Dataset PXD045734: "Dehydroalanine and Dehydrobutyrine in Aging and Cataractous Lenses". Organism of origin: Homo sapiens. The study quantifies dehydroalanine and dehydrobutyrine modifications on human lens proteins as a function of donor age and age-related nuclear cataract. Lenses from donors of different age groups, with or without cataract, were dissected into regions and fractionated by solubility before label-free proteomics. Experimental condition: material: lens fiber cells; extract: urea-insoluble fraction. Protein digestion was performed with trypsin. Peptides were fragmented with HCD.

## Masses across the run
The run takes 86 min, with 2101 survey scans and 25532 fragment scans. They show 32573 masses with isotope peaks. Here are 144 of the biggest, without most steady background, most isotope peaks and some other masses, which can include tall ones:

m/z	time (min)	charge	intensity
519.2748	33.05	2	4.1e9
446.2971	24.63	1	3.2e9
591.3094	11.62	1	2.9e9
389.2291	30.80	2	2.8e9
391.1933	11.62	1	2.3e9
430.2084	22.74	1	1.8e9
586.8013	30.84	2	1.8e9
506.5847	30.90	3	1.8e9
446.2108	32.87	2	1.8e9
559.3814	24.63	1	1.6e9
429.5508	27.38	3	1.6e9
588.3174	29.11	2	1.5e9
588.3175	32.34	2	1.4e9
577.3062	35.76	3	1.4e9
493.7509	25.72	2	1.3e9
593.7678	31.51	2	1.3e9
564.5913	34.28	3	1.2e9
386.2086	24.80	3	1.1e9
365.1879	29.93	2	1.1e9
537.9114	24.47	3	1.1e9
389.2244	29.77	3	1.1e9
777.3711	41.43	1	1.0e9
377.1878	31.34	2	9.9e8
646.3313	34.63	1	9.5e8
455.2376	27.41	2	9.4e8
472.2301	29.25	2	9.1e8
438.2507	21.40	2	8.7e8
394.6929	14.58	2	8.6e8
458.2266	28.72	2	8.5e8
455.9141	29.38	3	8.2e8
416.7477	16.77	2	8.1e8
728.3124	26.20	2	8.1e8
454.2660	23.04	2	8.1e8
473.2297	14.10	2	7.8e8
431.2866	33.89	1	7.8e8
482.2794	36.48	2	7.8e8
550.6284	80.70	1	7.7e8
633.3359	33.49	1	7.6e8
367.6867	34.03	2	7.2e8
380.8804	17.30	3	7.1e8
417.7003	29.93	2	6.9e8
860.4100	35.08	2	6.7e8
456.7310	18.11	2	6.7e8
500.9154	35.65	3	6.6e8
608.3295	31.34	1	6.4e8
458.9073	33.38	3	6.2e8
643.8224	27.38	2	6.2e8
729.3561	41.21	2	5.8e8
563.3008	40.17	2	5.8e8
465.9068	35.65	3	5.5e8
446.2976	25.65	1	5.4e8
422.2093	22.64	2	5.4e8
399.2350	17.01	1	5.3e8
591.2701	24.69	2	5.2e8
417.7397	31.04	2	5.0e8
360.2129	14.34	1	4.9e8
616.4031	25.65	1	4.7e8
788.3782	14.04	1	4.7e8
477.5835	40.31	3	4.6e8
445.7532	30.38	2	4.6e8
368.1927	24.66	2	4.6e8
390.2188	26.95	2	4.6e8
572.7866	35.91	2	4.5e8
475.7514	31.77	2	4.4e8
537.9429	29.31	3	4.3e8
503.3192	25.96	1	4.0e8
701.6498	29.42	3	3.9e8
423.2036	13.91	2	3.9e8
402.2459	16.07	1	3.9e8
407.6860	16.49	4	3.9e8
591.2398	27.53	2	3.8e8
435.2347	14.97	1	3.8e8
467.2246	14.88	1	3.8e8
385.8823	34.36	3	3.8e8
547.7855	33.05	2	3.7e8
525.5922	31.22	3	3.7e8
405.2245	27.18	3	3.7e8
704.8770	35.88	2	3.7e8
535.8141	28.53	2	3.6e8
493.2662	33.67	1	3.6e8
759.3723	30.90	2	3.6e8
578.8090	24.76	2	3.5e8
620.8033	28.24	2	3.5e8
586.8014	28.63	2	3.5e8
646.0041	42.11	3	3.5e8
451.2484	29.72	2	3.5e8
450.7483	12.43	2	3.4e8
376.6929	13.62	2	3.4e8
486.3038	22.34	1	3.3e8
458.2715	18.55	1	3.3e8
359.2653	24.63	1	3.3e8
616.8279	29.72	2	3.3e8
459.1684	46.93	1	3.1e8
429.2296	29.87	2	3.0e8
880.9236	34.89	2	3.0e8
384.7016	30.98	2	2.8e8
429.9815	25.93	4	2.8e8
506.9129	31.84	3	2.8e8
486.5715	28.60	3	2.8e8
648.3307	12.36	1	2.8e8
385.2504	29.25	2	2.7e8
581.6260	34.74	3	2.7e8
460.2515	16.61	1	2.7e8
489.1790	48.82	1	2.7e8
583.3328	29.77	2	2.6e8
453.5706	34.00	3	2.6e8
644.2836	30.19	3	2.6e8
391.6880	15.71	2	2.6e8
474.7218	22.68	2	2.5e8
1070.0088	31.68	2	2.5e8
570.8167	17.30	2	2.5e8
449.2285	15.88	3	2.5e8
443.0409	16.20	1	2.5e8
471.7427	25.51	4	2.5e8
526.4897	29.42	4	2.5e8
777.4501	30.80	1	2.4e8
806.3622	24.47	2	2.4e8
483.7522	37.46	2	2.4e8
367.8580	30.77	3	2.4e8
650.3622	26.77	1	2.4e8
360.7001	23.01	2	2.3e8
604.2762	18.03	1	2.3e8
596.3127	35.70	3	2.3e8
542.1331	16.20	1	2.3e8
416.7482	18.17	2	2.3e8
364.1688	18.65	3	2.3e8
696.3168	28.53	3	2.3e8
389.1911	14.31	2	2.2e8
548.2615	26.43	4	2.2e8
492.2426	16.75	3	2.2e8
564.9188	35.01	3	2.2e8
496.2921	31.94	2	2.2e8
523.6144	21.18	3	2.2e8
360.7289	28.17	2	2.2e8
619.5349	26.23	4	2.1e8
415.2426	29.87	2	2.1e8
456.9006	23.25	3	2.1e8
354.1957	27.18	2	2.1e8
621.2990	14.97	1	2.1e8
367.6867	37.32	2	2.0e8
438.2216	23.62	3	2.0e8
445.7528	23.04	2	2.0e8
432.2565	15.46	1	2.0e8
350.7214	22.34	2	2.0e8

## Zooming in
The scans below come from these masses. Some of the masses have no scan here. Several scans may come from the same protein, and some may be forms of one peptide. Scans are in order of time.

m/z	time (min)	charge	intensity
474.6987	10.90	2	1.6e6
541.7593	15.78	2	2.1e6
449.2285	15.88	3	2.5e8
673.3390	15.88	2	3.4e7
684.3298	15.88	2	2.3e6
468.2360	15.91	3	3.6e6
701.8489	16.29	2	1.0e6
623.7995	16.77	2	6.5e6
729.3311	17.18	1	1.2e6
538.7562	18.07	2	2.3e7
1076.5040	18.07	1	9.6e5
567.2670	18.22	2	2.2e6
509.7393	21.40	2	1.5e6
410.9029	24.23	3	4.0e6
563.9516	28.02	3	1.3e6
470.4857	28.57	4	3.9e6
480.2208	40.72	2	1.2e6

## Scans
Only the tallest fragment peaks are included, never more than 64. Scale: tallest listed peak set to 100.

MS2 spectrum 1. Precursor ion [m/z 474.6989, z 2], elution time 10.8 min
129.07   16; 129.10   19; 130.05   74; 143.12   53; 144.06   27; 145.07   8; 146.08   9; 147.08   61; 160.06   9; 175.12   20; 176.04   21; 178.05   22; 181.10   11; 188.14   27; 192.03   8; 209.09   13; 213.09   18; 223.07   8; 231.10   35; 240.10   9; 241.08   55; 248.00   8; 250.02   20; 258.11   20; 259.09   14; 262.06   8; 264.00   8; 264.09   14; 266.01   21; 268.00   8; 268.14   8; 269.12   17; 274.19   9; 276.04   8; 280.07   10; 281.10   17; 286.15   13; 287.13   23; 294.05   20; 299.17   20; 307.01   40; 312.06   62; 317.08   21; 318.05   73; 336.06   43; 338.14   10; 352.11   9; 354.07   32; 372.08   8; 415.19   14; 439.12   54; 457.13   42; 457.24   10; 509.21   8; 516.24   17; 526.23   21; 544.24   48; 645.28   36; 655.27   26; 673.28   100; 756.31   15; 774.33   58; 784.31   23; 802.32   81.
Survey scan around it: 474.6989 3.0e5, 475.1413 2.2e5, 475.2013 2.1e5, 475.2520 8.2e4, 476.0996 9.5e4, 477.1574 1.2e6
Explained peaks: y(1) +Q at 147.08, b(2) +ER at 286.15, b(3) +E at 415.19, b(4) +E at 544.24, b(5) +E at 673.28, b(6) +E at 802.32, y(1)-H2O at 129.07, y(1)-NH3 at 130.05, y(2)-H2O at 258.11, y(2)-NH3 at 259.09, b(2)-H2O at 268.14, b(2)-NH3 at 269.12, b(4)-H2O at 526.23, b(5)-H2O at 655.27, b(6)-H2O at 784.31, a(4) at 516.24, a(5) at 645.28, a(6) at 774.33
Assignment: EREEEEQ
Reliability: 0.98
Protein: Gap junction alpha-3 protein (GJA3, Q9Y6H8) (or a close relative)

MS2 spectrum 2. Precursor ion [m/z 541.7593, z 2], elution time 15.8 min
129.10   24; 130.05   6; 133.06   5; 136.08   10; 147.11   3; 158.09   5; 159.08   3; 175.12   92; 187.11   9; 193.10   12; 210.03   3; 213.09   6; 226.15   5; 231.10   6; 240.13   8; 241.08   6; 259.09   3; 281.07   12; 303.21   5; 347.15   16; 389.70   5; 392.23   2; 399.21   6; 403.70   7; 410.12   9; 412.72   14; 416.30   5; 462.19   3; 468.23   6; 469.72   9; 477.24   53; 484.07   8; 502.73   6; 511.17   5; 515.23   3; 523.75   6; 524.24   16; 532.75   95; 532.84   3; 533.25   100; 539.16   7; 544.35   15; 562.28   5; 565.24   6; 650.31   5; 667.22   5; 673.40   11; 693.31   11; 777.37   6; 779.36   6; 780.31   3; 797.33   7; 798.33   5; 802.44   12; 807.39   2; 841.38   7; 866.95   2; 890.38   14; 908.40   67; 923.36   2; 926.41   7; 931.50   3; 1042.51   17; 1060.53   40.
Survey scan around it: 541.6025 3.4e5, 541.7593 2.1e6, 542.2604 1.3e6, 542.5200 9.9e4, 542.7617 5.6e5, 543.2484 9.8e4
Explained peaks: y(1) +R at 175.12, y(2) +K at 303.21, y(3) +L at 416.30, y(4) +Q at 544.35, y(5) +E at 673.40, y(6) +E at 802.44, y(7)++ +E(na) at 477.24, b(2) +EE(na) at 281.07, b(3) +E at 410.12, b(4) +E at 539.16, b(5) +Q at 667.22, b(6) +L at 780.31, b(7) +K at 908.40, y(1)-NH3 at 158.09, y(7)-H2O++ at 468.23, b(7)-H2O at 890.38, a(4) at 511.17, precursor-H2O++ at 532.75, precursor-NH3++ at 533.25, EE-CO internal at 231.10, EE-H2O internal at 241.08, EE internal at 259.09
Assignment: EEEEQLKR, carrying a sodium ion in place of a proton (+21.982 Da) at an undetermined site
Reliability: 0.90
Protein: Gap junction alpha-3 protein (GJA3, Q9Y6H8)

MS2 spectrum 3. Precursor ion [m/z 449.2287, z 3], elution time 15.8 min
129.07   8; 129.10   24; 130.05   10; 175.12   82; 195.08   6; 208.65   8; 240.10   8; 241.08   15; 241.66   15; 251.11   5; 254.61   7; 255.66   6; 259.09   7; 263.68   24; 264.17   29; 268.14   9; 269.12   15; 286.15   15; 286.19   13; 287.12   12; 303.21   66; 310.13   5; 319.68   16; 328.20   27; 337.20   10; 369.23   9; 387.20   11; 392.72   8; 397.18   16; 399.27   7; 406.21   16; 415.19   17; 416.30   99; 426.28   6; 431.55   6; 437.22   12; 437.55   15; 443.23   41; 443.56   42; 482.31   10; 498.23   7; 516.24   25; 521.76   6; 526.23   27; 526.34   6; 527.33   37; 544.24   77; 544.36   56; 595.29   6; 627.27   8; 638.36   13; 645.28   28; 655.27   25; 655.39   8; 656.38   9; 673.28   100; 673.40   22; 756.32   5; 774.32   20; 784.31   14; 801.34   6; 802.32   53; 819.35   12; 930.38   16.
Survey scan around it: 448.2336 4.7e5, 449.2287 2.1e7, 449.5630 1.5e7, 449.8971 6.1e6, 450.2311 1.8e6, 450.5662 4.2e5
Relative to scan 1, this peptide measures about 397.28 Da heavier. Recurring here: that scan's b(2), b(3), b(4), b(5) and b(6). Moved by the same mass: that scan's y(1) to 544.36 (y(4) here).
Explained peaks: y(1) +R at 175.12, y(2) +K at 303.21, y(3) +L at 416.30, y(3)++ at 208.65, y(4) +Q at 544.36, y(5) +E at 673.40, y(5)++ at 337.20, y(9)+++ at 406.21, b(2) +ER at 286.15, b(3) +E at 415.19, b(4) +E at 544.24, b(5) +E at 673.28, b(6) +E at 802.32, b(7) +Q at 930.38, y(2)-NH3 at 286.19, y(3)-NH3 at 399.27, y(4)-H2O at 526.34, y(4)-NH3 at 527.33, y(4)-NH3++ at 264.17, y(5)-H2O at 655.39, y(5)-H2O++ at 328.20, y(6)-H2O++ at 392.72, y(8)-H2O++ at 521.76, b(2)-H2O at 268.14, b(2)-NH3 at 269.12, b(3)-H2O at 397.18, b(4)-H2O at 526.23, b(5)-H2O at 655.27, b(6)-H2O at 784.31, a(3) at 387.20, a(4) at 516.24, a(5) at 645.28, a(6) at 774.32, precursor-H2O+++ at 443.23, precursor-NH3+++ at 443.56, EE-H2O internal at 241.08, EE internal at 259.09
Assignment: EREEEEQLKR
Reliability: 0.99
Protein: Gap junction alpha-3 protein (GJA3, Q9Y6H8)

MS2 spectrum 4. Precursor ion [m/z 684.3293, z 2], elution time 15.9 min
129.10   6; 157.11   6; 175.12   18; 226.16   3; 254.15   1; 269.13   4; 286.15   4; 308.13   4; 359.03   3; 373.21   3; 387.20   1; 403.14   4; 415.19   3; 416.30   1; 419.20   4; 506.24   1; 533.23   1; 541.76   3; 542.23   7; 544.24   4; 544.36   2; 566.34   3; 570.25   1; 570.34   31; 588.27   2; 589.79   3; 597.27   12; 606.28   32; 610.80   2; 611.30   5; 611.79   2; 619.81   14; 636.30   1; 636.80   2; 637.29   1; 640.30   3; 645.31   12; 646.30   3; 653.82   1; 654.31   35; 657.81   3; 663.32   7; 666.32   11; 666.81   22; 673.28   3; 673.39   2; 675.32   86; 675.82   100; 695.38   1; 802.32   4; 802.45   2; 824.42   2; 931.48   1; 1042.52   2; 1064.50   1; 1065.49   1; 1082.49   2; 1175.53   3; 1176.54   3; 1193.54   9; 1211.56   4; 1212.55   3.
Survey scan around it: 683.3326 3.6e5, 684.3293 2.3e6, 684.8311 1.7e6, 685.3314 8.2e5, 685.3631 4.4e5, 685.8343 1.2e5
Against scan 3, this peptide measures about 21.98 Da heavier. The peaks in common include that scan's b(2), b(3), b(4), b(5), y(1), y(3) and y(4). Moved by the same mass: scan 3's y(5) to 695.38.
Explained peaks: y(1) +R at 175.12, y(3) +LK at 416.30, y(4) +Q at 544.36, y(5) +E(na) at 695.38, y(6) +E at 824.42, y(8)++ +EE at 541.76, y(9)++ +R at 619.81, b(2) +ER at 286.15, b(3) +E at 415.19, b(4) +E at 544.24, b(5) +E at 673.28, b(8)++ +E(na)QL at 533.23, b(9) +K at 1193.54, b(9)++ at 597.27, y(1)-H2O at 157.11, y(8)-H2O at 1064.50, y(8)-NH3 at 1065.49, y(9)-H2O++ at 610.80, y(9)-NH3++ at 611.30, b(2)-NH3 at 269.13, b(9)-H2O at 1175.53, b(9)-H2O++ at 588.27, a(3) at 387.20, precursor-H2O++ at 675.32, precursor-NH3++ at 675.82, b(9)-H2O iso1 at 1176.54
Assignment: EREEEEQLKR and a sodium ion in place of a proton (+21.982 Da), position not fixed by the fragments
Reliability: 0.90
Protein: Gap junction alpha-3 protein (GJA3, Q9Y6H8)

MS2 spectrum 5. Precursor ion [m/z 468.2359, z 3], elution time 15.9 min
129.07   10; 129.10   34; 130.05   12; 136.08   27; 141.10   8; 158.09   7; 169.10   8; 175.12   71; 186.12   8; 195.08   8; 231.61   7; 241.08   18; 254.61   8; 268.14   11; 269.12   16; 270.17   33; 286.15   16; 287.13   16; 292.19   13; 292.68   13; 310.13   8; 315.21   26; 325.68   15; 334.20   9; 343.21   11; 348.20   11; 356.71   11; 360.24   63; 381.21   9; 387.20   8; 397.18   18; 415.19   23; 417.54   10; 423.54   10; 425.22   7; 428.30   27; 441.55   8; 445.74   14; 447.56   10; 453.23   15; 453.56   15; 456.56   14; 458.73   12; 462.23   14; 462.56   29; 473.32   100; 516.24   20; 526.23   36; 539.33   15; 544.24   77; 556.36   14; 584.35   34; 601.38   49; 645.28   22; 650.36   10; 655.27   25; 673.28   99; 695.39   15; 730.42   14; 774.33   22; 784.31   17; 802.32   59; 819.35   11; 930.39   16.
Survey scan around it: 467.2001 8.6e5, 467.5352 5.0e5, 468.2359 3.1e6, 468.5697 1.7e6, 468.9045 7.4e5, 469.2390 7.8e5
Compared with scan 3, this peptide measures about 57.02 Da heavier. Recurring here: that scan's b(2), b(3), b(4), b(5), b(6), b(7) and y(1). Shifted by that mass, divided by the ion's charge: that scan's y(2) to 360.24, y(3) to 473.32, y(4) to 601.38, y(5) to 730.42, y(9)+++ to 425.22.
Explained peaks: y(1) +R at 175.12, y(2) +K(cam) at 360.24, y(3) +L at 473.32, y(4) +Q at 601.38, y(5) +E at 730.42, y(9)+++ at 425.22, b(2) +ER at 286.15, b(3) +E at 415.19, b(4) +E at 544.24, b(5) +E at 673.28, b(6) +E at 802.32, b(7) +Q at 930.39, y(1)-NH3 at 158.09, y(2)-NH3 at 343.21, y(4)-NH3 at 584.35, y(4)-NH3++ at 292.68, y(5)-H2O++ at 356.71, b(2)-H2O at 268.14, b(2)-NH3 at 269.12, b(3)-H2O at 397.18, b(4)-H2O at 526.23, b(5)-H2O at 655.27, b(6)-H2O at 784.31, a(3) at 387.20, a(4) at 516.24, a(5) at 645.28, a(6) at 774.33, precursor-H2O+++ at 462.23, precursor-NH3+++ at 462.56
Assignment: EREEEEQLK(cam)R
Reliability: 0.90
Protein: Gap junction alpha-3 protein (GJA3, Q9Y6H8)

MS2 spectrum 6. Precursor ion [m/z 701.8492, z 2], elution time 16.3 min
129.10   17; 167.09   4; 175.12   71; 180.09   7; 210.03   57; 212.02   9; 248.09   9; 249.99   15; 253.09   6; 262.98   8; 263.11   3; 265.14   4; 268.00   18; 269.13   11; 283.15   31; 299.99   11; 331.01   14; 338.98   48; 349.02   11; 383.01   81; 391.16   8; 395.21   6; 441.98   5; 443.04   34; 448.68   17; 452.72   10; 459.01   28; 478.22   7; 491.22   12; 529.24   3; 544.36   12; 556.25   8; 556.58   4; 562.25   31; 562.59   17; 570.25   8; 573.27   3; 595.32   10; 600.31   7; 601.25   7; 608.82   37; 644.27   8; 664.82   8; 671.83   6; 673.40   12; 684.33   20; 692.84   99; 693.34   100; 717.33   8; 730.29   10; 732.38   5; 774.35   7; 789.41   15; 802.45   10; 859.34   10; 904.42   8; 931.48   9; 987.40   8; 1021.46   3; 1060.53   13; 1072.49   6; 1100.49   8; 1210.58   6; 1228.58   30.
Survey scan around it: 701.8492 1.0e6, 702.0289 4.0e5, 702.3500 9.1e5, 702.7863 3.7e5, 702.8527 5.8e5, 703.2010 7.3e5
Compared with scan 3, this peptide measures about 57.02 Da heavier. Shared peaks include scan 3's y(1), y(4) and y(5). Shifted by that mass: scan 3's b(4) to 601.25, b(5) to 730.29, b(6) to 859.34, b(7) to 987.40.
Explained peaks: y(1) +R at 175.12, y(4) +QLK at 544.36, y(5) +E at 673.40, y(6) +E at 802.45, y(7) +E at 931.48, y(8) +E at 1060.53, y(9)++ +R at 608.82, b(4) at 601.25, b(5) +E at 730.29, b(6) +E at 859.34, b(7) +Q at 987.40, b(8) +L at 1100.49, b(9) +K at 1228.58, y(9)-NH3++ at 600.31, b(9)-H2O at 1210.58, a(8) at 1072.49, precursor-H2O++ at 692.84, precursor-NH3++ at 693.34
Assignment: E(cam)REEEEQLKR
Reliability: 0.75
Could also be: (cam)-EREEEEQLKR (confidence 0.05)
The fragments leave the site open.
Protein: Gap junction alpha-3 protein (GJA3, Q9Y6H8), if the peptide is right

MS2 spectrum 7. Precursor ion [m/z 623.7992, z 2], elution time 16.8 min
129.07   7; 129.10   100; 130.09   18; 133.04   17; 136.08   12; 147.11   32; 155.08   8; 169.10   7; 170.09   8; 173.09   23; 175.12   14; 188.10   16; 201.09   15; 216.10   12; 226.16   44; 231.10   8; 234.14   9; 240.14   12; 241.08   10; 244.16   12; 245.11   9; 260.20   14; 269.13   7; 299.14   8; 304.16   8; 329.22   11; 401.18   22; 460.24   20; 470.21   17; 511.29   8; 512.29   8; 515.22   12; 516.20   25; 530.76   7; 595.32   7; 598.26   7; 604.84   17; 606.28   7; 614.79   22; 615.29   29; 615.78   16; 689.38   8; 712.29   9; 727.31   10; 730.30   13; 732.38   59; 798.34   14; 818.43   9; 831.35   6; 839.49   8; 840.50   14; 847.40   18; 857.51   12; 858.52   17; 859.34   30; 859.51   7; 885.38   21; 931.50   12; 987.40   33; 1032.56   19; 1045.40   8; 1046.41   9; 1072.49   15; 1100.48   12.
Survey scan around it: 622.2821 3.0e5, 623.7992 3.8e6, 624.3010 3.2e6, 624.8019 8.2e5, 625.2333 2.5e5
Explained peaks: y(1) +K at 147.11, y(2) +L at 260.20, b(5) at 730.30, b(6) +E at 859.34, b(7) +Q at 987.40, b(8) +L at 1100.48, y(1)-H2O at 129.10, y(1)-NH3 at 130.09, b(2)-NH3 at 269.13, b(5)-H2O at 712.29, a(6) at 831.35, a(8) at 1072.49, precursor-H2O++ at 614.79, precursor-NH3++ at 615.29
Assignment: ERE(cam)EEEQLK
Reliability: 0.20
Could also be: EREE(cam)EEQLK (confidence 0.15); EREEE(cam)EQLK (confidence 0.15); E(cam)REEEEQLK (confidence 0.15)
The fragments leave the site open.
Protein: Gap junction alpha-3 protein (GJA3, Q9Y6H8), if the peptide is right

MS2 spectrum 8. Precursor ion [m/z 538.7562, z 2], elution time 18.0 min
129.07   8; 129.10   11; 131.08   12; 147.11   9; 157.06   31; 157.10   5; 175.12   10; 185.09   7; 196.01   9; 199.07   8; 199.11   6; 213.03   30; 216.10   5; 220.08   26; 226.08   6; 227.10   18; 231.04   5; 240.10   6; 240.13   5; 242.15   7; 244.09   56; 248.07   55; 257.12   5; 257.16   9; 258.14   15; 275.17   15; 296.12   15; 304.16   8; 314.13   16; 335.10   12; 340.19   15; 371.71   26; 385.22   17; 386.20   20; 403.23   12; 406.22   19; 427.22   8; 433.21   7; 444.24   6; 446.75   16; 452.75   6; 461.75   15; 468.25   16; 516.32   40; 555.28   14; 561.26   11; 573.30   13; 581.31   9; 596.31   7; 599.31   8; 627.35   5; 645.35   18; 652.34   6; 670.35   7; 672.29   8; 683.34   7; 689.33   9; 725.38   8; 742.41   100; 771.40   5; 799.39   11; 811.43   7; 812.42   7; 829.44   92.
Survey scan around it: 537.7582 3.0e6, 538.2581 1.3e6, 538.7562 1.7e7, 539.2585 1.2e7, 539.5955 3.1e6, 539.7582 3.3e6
Explained peaks: y(1) +K at 147.11, y(2) +Q at 275.17, y(3) +Q at 403.23, y(4) +L at 516.32, y(5) +E at 645.35, y(6) +P at 742.41, y(6)++ at 371.71, y(7) +S at 829.44, b(2) +SC(cam) at 248.07, b(3) +S at 335.10, y(1)-H2O at 129.10, y(2)-H2O at 257.16, y(2)-NH3 at 258.14, y(3)-H2O at 385.22, y(3)-NH3 at 386.20, y(5)-H2O at 627.35, y(6)-NH3 at 725.38, y(7)-H2O at 811.43, y(7)-NH3 at 812.42, y(7)-H2O++ at 406.22, a(2) at 220.08, SP-CO internal at 157.10, SP internal at 185.09, PE-CO internal at 199.11, PE internal at 227.10, LQ internal at 242.15, QQ internal at 257.12, SPE-H2O internal at 296.12, SPE internal at 314.13, PEL internal at 340.19, SPEL internal at 427.22, PELQ internal at 468.25, PELQQ internal at 596.31
Assignment: SC(cam)SPELQQK
Reliability: 0.99
Protein: Carbonyl reductase [NADPH] 1 (CBR1, P16152)

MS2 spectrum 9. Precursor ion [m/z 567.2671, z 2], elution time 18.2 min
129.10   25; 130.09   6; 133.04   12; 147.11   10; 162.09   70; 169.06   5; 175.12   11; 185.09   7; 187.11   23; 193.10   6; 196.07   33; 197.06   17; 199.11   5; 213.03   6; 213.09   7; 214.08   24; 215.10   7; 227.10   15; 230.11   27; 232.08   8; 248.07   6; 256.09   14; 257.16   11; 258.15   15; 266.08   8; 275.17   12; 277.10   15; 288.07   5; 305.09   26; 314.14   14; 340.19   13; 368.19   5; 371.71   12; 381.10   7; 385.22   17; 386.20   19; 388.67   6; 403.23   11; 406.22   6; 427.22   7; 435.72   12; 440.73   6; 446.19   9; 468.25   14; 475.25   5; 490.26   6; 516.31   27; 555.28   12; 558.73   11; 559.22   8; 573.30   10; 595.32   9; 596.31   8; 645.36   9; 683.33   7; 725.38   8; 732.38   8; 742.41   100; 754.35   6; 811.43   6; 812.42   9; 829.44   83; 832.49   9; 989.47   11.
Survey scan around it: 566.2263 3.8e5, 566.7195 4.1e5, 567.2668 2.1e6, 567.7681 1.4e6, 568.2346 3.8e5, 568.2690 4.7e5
Relative to scan 8, this peptide measures about 57.02 Da heavier. Recurring here: scan 8's y(1), y(2), y(3), y(4), y(5), y(6), y(6)++ and y(7). Shifted by that mass: scan 8's b(2) to 305.09.
Explained peaks: y(1) +K at 147.11, y(2) +Q at 275.17, y(3) +Q at 403.23, y(4) +L at 516.31, y(5) +E at 645.36, y(6) +P at 742.41, y(6)++ at 371.71, y(7) +S at 829.44, y(8) +C(cam) at 989.47, b(2) +(cam)-SC(cam) at 305.09, y(1)-H2O at 129.10, y(1)-NH3 at 130.09, y(2)-H2O at 257.16, y(2)-NH3 at 258.15, y(3)-H2O at 385.22, y(3)-NH3 at 386.20, y(6)-NH3 at 725.38, y(7)-H2O at 811.43, y(7)-NH3 at 812.42, y(7)-H2O++ at 406.22, a(2) at 277.10, SP internal at 185.09, PE-CO internal at 199.11, PE internal at 227.10, C(cam)S internal at 248.07, SPE internal at 314.14, PEL internal at 340.19, SPEL internal at 427.22, PELQ internal at 468.25, immonium C(cam) at 133.04
Assignment: (cam)-SC(cam)SPELQQK
Reliability: 0.75
Protein: Carbonyl reductase [NADPH] 1 (CBR1, P16152), if the peptide is right

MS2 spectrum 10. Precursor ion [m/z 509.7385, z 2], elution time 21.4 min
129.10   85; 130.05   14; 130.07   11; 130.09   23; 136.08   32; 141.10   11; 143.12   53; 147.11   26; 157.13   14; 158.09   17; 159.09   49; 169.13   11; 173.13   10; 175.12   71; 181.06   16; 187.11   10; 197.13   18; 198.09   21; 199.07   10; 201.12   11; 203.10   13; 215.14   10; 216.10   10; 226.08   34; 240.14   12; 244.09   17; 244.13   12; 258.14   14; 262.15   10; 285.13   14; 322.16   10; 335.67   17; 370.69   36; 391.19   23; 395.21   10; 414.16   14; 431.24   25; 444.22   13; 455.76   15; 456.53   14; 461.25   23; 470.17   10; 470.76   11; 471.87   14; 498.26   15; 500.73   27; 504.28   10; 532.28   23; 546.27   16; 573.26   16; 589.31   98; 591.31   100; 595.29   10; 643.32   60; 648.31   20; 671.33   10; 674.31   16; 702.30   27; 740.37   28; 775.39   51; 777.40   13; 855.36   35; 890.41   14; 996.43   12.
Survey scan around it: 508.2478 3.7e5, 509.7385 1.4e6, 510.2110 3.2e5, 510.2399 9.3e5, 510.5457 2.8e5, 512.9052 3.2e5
Explained peaks: y(1) +R at 175.12, y(4) +TNA at 461.25, y(5) +A at 532.28, y(6) +G at 589.31, y(7) +W at 775.39, y(8) +D at 890.41, b(2) +QD at 244.09, y(1)-NH3 at 158.09, y(4)-NH3 at 444.22, b(2)-H2O at 226.08, b(4)-NH3 at 470.17, a(2) at 216.10, precursor-H2O++ at 500.73, immonium W at 159.09
Assignment: QDWGATNAR
Reliability: 0.99
Protein: Gamma-crystallin D (CRYGD, P07320)

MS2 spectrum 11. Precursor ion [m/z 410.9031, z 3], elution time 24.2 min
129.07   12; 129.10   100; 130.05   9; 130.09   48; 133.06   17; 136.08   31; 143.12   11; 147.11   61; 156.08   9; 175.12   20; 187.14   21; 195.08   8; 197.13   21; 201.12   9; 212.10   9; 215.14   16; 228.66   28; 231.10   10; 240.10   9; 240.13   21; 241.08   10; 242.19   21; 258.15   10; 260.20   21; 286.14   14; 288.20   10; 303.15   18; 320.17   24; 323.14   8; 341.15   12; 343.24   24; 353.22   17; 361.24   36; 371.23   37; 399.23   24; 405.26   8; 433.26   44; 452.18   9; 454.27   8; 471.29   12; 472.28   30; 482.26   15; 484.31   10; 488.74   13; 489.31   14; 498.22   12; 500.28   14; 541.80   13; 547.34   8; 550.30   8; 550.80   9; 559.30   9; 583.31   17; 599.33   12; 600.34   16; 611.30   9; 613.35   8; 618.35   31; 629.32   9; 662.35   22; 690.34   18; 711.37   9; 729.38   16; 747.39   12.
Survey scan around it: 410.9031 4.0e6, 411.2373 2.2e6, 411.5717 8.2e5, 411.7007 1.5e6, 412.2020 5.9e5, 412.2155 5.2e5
Explained peaks: y(1) +K at 147.11, y(2) +I at 260.20, y(3) +T at 361.24, y(4) +Q at 489.31, y(5) +E at 618.35, y(6) +E at 747.39, y(9)++ +KQ(deam)I at 559.30, b(2) +LK at 242.19, b(3) +Q(deam) at 371.23, b(4) +I at 484.31, b(5) +E at 613.35, y(1)-H2O at 129.10, y(1)-NH3 at 130.09, y(4)-H2O at 471.29, y(4)-NH3 at 472.28, y(5)-H2O at 600.34, y(6)-H2O at 729.38, y(9)-H2O++ at 550.30, y(9)-NH3++ at 550.80, b(3)-H2O at 353.22, a(3) at 343.24
Assignment: LKQ(deam)IEEQTIK
Reliability: 0.99
Protein: Radixin (RDX, P35241)

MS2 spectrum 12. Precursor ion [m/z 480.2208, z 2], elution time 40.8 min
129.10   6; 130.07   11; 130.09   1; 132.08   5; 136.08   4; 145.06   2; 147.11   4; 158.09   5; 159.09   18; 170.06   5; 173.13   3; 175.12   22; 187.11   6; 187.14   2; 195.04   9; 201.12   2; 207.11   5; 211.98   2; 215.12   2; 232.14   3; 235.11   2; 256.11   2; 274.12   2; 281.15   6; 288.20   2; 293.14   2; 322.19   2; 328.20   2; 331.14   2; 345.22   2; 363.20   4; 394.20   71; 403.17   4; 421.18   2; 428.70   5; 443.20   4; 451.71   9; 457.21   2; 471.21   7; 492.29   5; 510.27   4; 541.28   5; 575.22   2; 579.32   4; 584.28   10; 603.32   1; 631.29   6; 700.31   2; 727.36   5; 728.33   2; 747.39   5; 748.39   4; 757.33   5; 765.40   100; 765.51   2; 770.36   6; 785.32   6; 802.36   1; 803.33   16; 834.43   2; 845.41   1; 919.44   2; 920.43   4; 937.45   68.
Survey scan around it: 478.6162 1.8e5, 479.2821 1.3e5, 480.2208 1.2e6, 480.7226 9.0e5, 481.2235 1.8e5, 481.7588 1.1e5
Explained peaks: y(1) +R at 175.12, y(2) +G at 232.14, y(3) +L at 345.22, y(4) +F at 492.29, y(5) +S at 579.32, y(6) +W at 765.40, y(7)++ +D(na) at 451.71, b(2) +GD(na) at 195.04, b(7) at 785.32, y(1)-NH3 at 158.09, y(2)-NH3 at 215.12, y(3)-NH3 at 328.20, y(6)-H2O at 747.39, y(6)-NH3 at 748.39, y(7)-NH3++ at 443.20, a(7) at 757.33, precursor-H2O++ at 471.21, SF-CO internal at 207.11, SF internal at 235.11, WS-H2O internal at 256.11, WS internal at 274.12, WSF-H2O internal at 403.17, WSF internal at 421.18, immonium W at 159.09
Assignment: GDWSFLGR + a sodium ion in place of a proton (+21.982 Da) (site open)
Reliability: 0.90
Protein: Gap junction alpha-3 protein (GJA3, Q9Y6H8)

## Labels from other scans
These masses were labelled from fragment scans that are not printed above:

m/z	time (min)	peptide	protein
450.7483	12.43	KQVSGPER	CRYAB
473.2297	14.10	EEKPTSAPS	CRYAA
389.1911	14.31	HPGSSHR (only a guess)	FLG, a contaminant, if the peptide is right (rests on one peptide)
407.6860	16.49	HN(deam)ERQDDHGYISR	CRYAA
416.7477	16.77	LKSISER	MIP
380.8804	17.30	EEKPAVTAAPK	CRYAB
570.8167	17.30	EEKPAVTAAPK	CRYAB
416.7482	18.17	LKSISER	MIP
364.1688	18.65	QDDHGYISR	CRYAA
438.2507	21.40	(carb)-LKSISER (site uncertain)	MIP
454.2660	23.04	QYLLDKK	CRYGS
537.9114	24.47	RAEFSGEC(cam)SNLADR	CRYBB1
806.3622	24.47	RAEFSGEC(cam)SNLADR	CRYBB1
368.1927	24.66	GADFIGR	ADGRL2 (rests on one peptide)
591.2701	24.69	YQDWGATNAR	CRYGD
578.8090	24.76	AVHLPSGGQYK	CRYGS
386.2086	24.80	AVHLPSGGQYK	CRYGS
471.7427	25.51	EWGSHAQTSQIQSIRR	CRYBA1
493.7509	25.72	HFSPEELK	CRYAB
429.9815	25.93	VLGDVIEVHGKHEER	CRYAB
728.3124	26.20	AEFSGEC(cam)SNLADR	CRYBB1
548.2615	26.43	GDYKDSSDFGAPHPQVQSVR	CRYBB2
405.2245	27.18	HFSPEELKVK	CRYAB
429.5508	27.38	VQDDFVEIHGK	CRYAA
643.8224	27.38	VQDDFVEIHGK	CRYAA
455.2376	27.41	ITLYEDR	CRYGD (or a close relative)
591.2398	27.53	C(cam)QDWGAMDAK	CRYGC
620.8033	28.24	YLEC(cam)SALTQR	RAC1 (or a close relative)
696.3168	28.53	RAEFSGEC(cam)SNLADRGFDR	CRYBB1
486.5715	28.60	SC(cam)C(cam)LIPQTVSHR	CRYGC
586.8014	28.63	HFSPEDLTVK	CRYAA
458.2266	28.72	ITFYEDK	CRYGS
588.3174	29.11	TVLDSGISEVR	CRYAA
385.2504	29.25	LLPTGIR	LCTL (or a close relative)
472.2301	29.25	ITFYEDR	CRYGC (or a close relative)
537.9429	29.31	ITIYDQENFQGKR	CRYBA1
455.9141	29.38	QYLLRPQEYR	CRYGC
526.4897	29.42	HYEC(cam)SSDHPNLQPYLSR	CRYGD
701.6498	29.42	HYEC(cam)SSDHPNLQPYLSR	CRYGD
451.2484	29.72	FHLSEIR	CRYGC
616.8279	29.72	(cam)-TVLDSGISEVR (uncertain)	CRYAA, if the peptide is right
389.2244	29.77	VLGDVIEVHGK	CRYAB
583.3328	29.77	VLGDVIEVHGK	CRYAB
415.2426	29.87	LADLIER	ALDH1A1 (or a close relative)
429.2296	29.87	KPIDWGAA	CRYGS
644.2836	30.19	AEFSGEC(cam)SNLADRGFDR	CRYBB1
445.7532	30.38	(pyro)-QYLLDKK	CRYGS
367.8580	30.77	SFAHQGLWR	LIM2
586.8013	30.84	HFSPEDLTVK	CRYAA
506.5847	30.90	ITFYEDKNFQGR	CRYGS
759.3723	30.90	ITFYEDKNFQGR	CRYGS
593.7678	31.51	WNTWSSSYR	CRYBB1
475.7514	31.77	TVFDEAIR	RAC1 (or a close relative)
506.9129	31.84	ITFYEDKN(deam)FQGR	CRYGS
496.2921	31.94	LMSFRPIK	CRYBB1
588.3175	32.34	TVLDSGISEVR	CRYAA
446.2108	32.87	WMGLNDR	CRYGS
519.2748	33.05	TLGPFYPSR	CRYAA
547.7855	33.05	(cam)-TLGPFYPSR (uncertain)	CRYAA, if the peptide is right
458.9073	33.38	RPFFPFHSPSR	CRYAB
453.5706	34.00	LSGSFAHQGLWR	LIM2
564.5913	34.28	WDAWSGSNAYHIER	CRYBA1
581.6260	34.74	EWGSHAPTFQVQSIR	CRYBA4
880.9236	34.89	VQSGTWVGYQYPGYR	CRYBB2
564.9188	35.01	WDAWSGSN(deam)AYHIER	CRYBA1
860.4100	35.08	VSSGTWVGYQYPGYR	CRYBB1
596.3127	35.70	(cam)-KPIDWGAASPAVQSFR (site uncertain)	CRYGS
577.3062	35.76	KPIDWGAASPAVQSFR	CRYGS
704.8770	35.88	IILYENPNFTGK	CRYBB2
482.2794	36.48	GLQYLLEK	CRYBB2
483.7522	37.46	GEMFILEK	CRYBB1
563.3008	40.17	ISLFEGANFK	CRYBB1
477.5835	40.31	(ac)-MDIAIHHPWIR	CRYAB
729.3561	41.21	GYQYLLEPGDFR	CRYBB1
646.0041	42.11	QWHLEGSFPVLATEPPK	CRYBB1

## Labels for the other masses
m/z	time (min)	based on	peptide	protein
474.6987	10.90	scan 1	EREEEEQ	GJA3 (or a close relative)
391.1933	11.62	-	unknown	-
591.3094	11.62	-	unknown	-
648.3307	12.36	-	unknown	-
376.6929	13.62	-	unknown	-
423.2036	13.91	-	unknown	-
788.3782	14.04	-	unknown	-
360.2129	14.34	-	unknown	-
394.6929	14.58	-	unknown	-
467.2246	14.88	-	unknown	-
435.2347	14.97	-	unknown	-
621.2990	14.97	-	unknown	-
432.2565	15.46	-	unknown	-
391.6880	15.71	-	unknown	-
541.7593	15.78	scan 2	EEEEQLKR, carrying a sodium ion in place of a proton (+21.982 Da) at an undetermined site	GJA3
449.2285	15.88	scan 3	EREEEEQLKR	GJA3
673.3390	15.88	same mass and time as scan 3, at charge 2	EREEEEQLKR	GJA3
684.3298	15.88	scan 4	EREEEEQLKR and a sodium ion in place of a proton (+21.982 Da), position not fixed by the fragments	GJA3
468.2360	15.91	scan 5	EREEEEQLK(cam)R	GJA3
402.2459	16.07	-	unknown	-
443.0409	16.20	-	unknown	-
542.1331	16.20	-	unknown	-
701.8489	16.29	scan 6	E(cam)REEEEQLKR (uncertain)	GJA3, if the peptide is right
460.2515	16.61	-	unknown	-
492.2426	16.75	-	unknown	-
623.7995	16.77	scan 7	ERE(cam)EEEQLK (only a guess)	GJA3, if the peptide is right
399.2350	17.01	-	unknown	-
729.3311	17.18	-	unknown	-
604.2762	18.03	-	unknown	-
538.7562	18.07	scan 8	SC(cam)SPELQQK	CBR1
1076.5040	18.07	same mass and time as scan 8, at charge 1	SC(cam)SPELQQK	CBR1
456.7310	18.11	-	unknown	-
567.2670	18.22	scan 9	(cam)-SC(cam)SPELQQK (uncertain)	CBR1, if the peptide is right
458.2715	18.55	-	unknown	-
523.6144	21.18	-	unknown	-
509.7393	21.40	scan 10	QDWGATNAR	CRYGD
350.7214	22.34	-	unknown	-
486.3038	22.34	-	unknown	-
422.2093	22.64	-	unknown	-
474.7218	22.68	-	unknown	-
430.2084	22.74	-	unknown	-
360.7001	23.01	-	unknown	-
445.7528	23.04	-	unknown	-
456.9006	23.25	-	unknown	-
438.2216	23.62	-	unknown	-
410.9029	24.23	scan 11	LKQ(deam)IEEQTIK	RDX
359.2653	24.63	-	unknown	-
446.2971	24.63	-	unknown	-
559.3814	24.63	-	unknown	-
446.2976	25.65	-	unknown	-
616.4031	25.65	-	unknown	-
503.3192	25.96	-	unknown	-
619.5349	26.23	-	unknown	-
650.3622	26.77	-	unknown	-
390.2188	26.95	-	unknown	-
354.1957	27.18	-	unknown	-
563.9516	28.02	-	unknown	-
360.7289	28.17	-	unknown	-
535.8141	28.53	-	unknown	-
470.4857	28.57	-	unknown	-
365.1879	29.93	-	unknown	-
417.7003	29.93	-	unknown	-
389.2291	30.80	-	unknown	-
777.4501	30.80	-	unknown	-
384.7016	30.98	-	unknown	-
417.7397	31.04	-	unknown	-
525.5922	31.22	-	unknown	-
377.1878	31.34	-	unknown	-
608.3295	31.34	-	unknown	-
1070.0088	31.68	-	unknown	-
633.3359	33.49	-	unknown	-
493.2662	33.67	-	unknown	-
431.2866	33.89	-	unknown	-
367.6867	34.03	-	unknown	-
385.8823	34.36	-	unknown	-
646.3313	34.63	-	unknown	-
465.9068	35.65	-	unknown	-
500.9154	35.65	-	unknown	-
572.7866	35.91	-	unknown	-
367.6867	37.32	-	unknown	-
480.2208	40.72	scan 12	GDWSFLGR with a sodium ion in place of a proton (+21.982 Da); the site is not settled	GJA3
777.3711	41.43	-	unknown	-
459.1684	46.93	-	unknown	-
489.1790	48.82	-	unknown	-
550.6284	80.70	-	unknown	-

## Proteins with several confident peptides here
- Scans 1, 2, 3, 4, 5 and 12: 4 peptides of Gap junction alpha-3 protein (GJA3, Q9Y6H8). These scans cover residues 2-9 and 108-117 of its 435 residues. 1 of the peptides could also come from a close relative. Scans 6 and 7 may belong here too.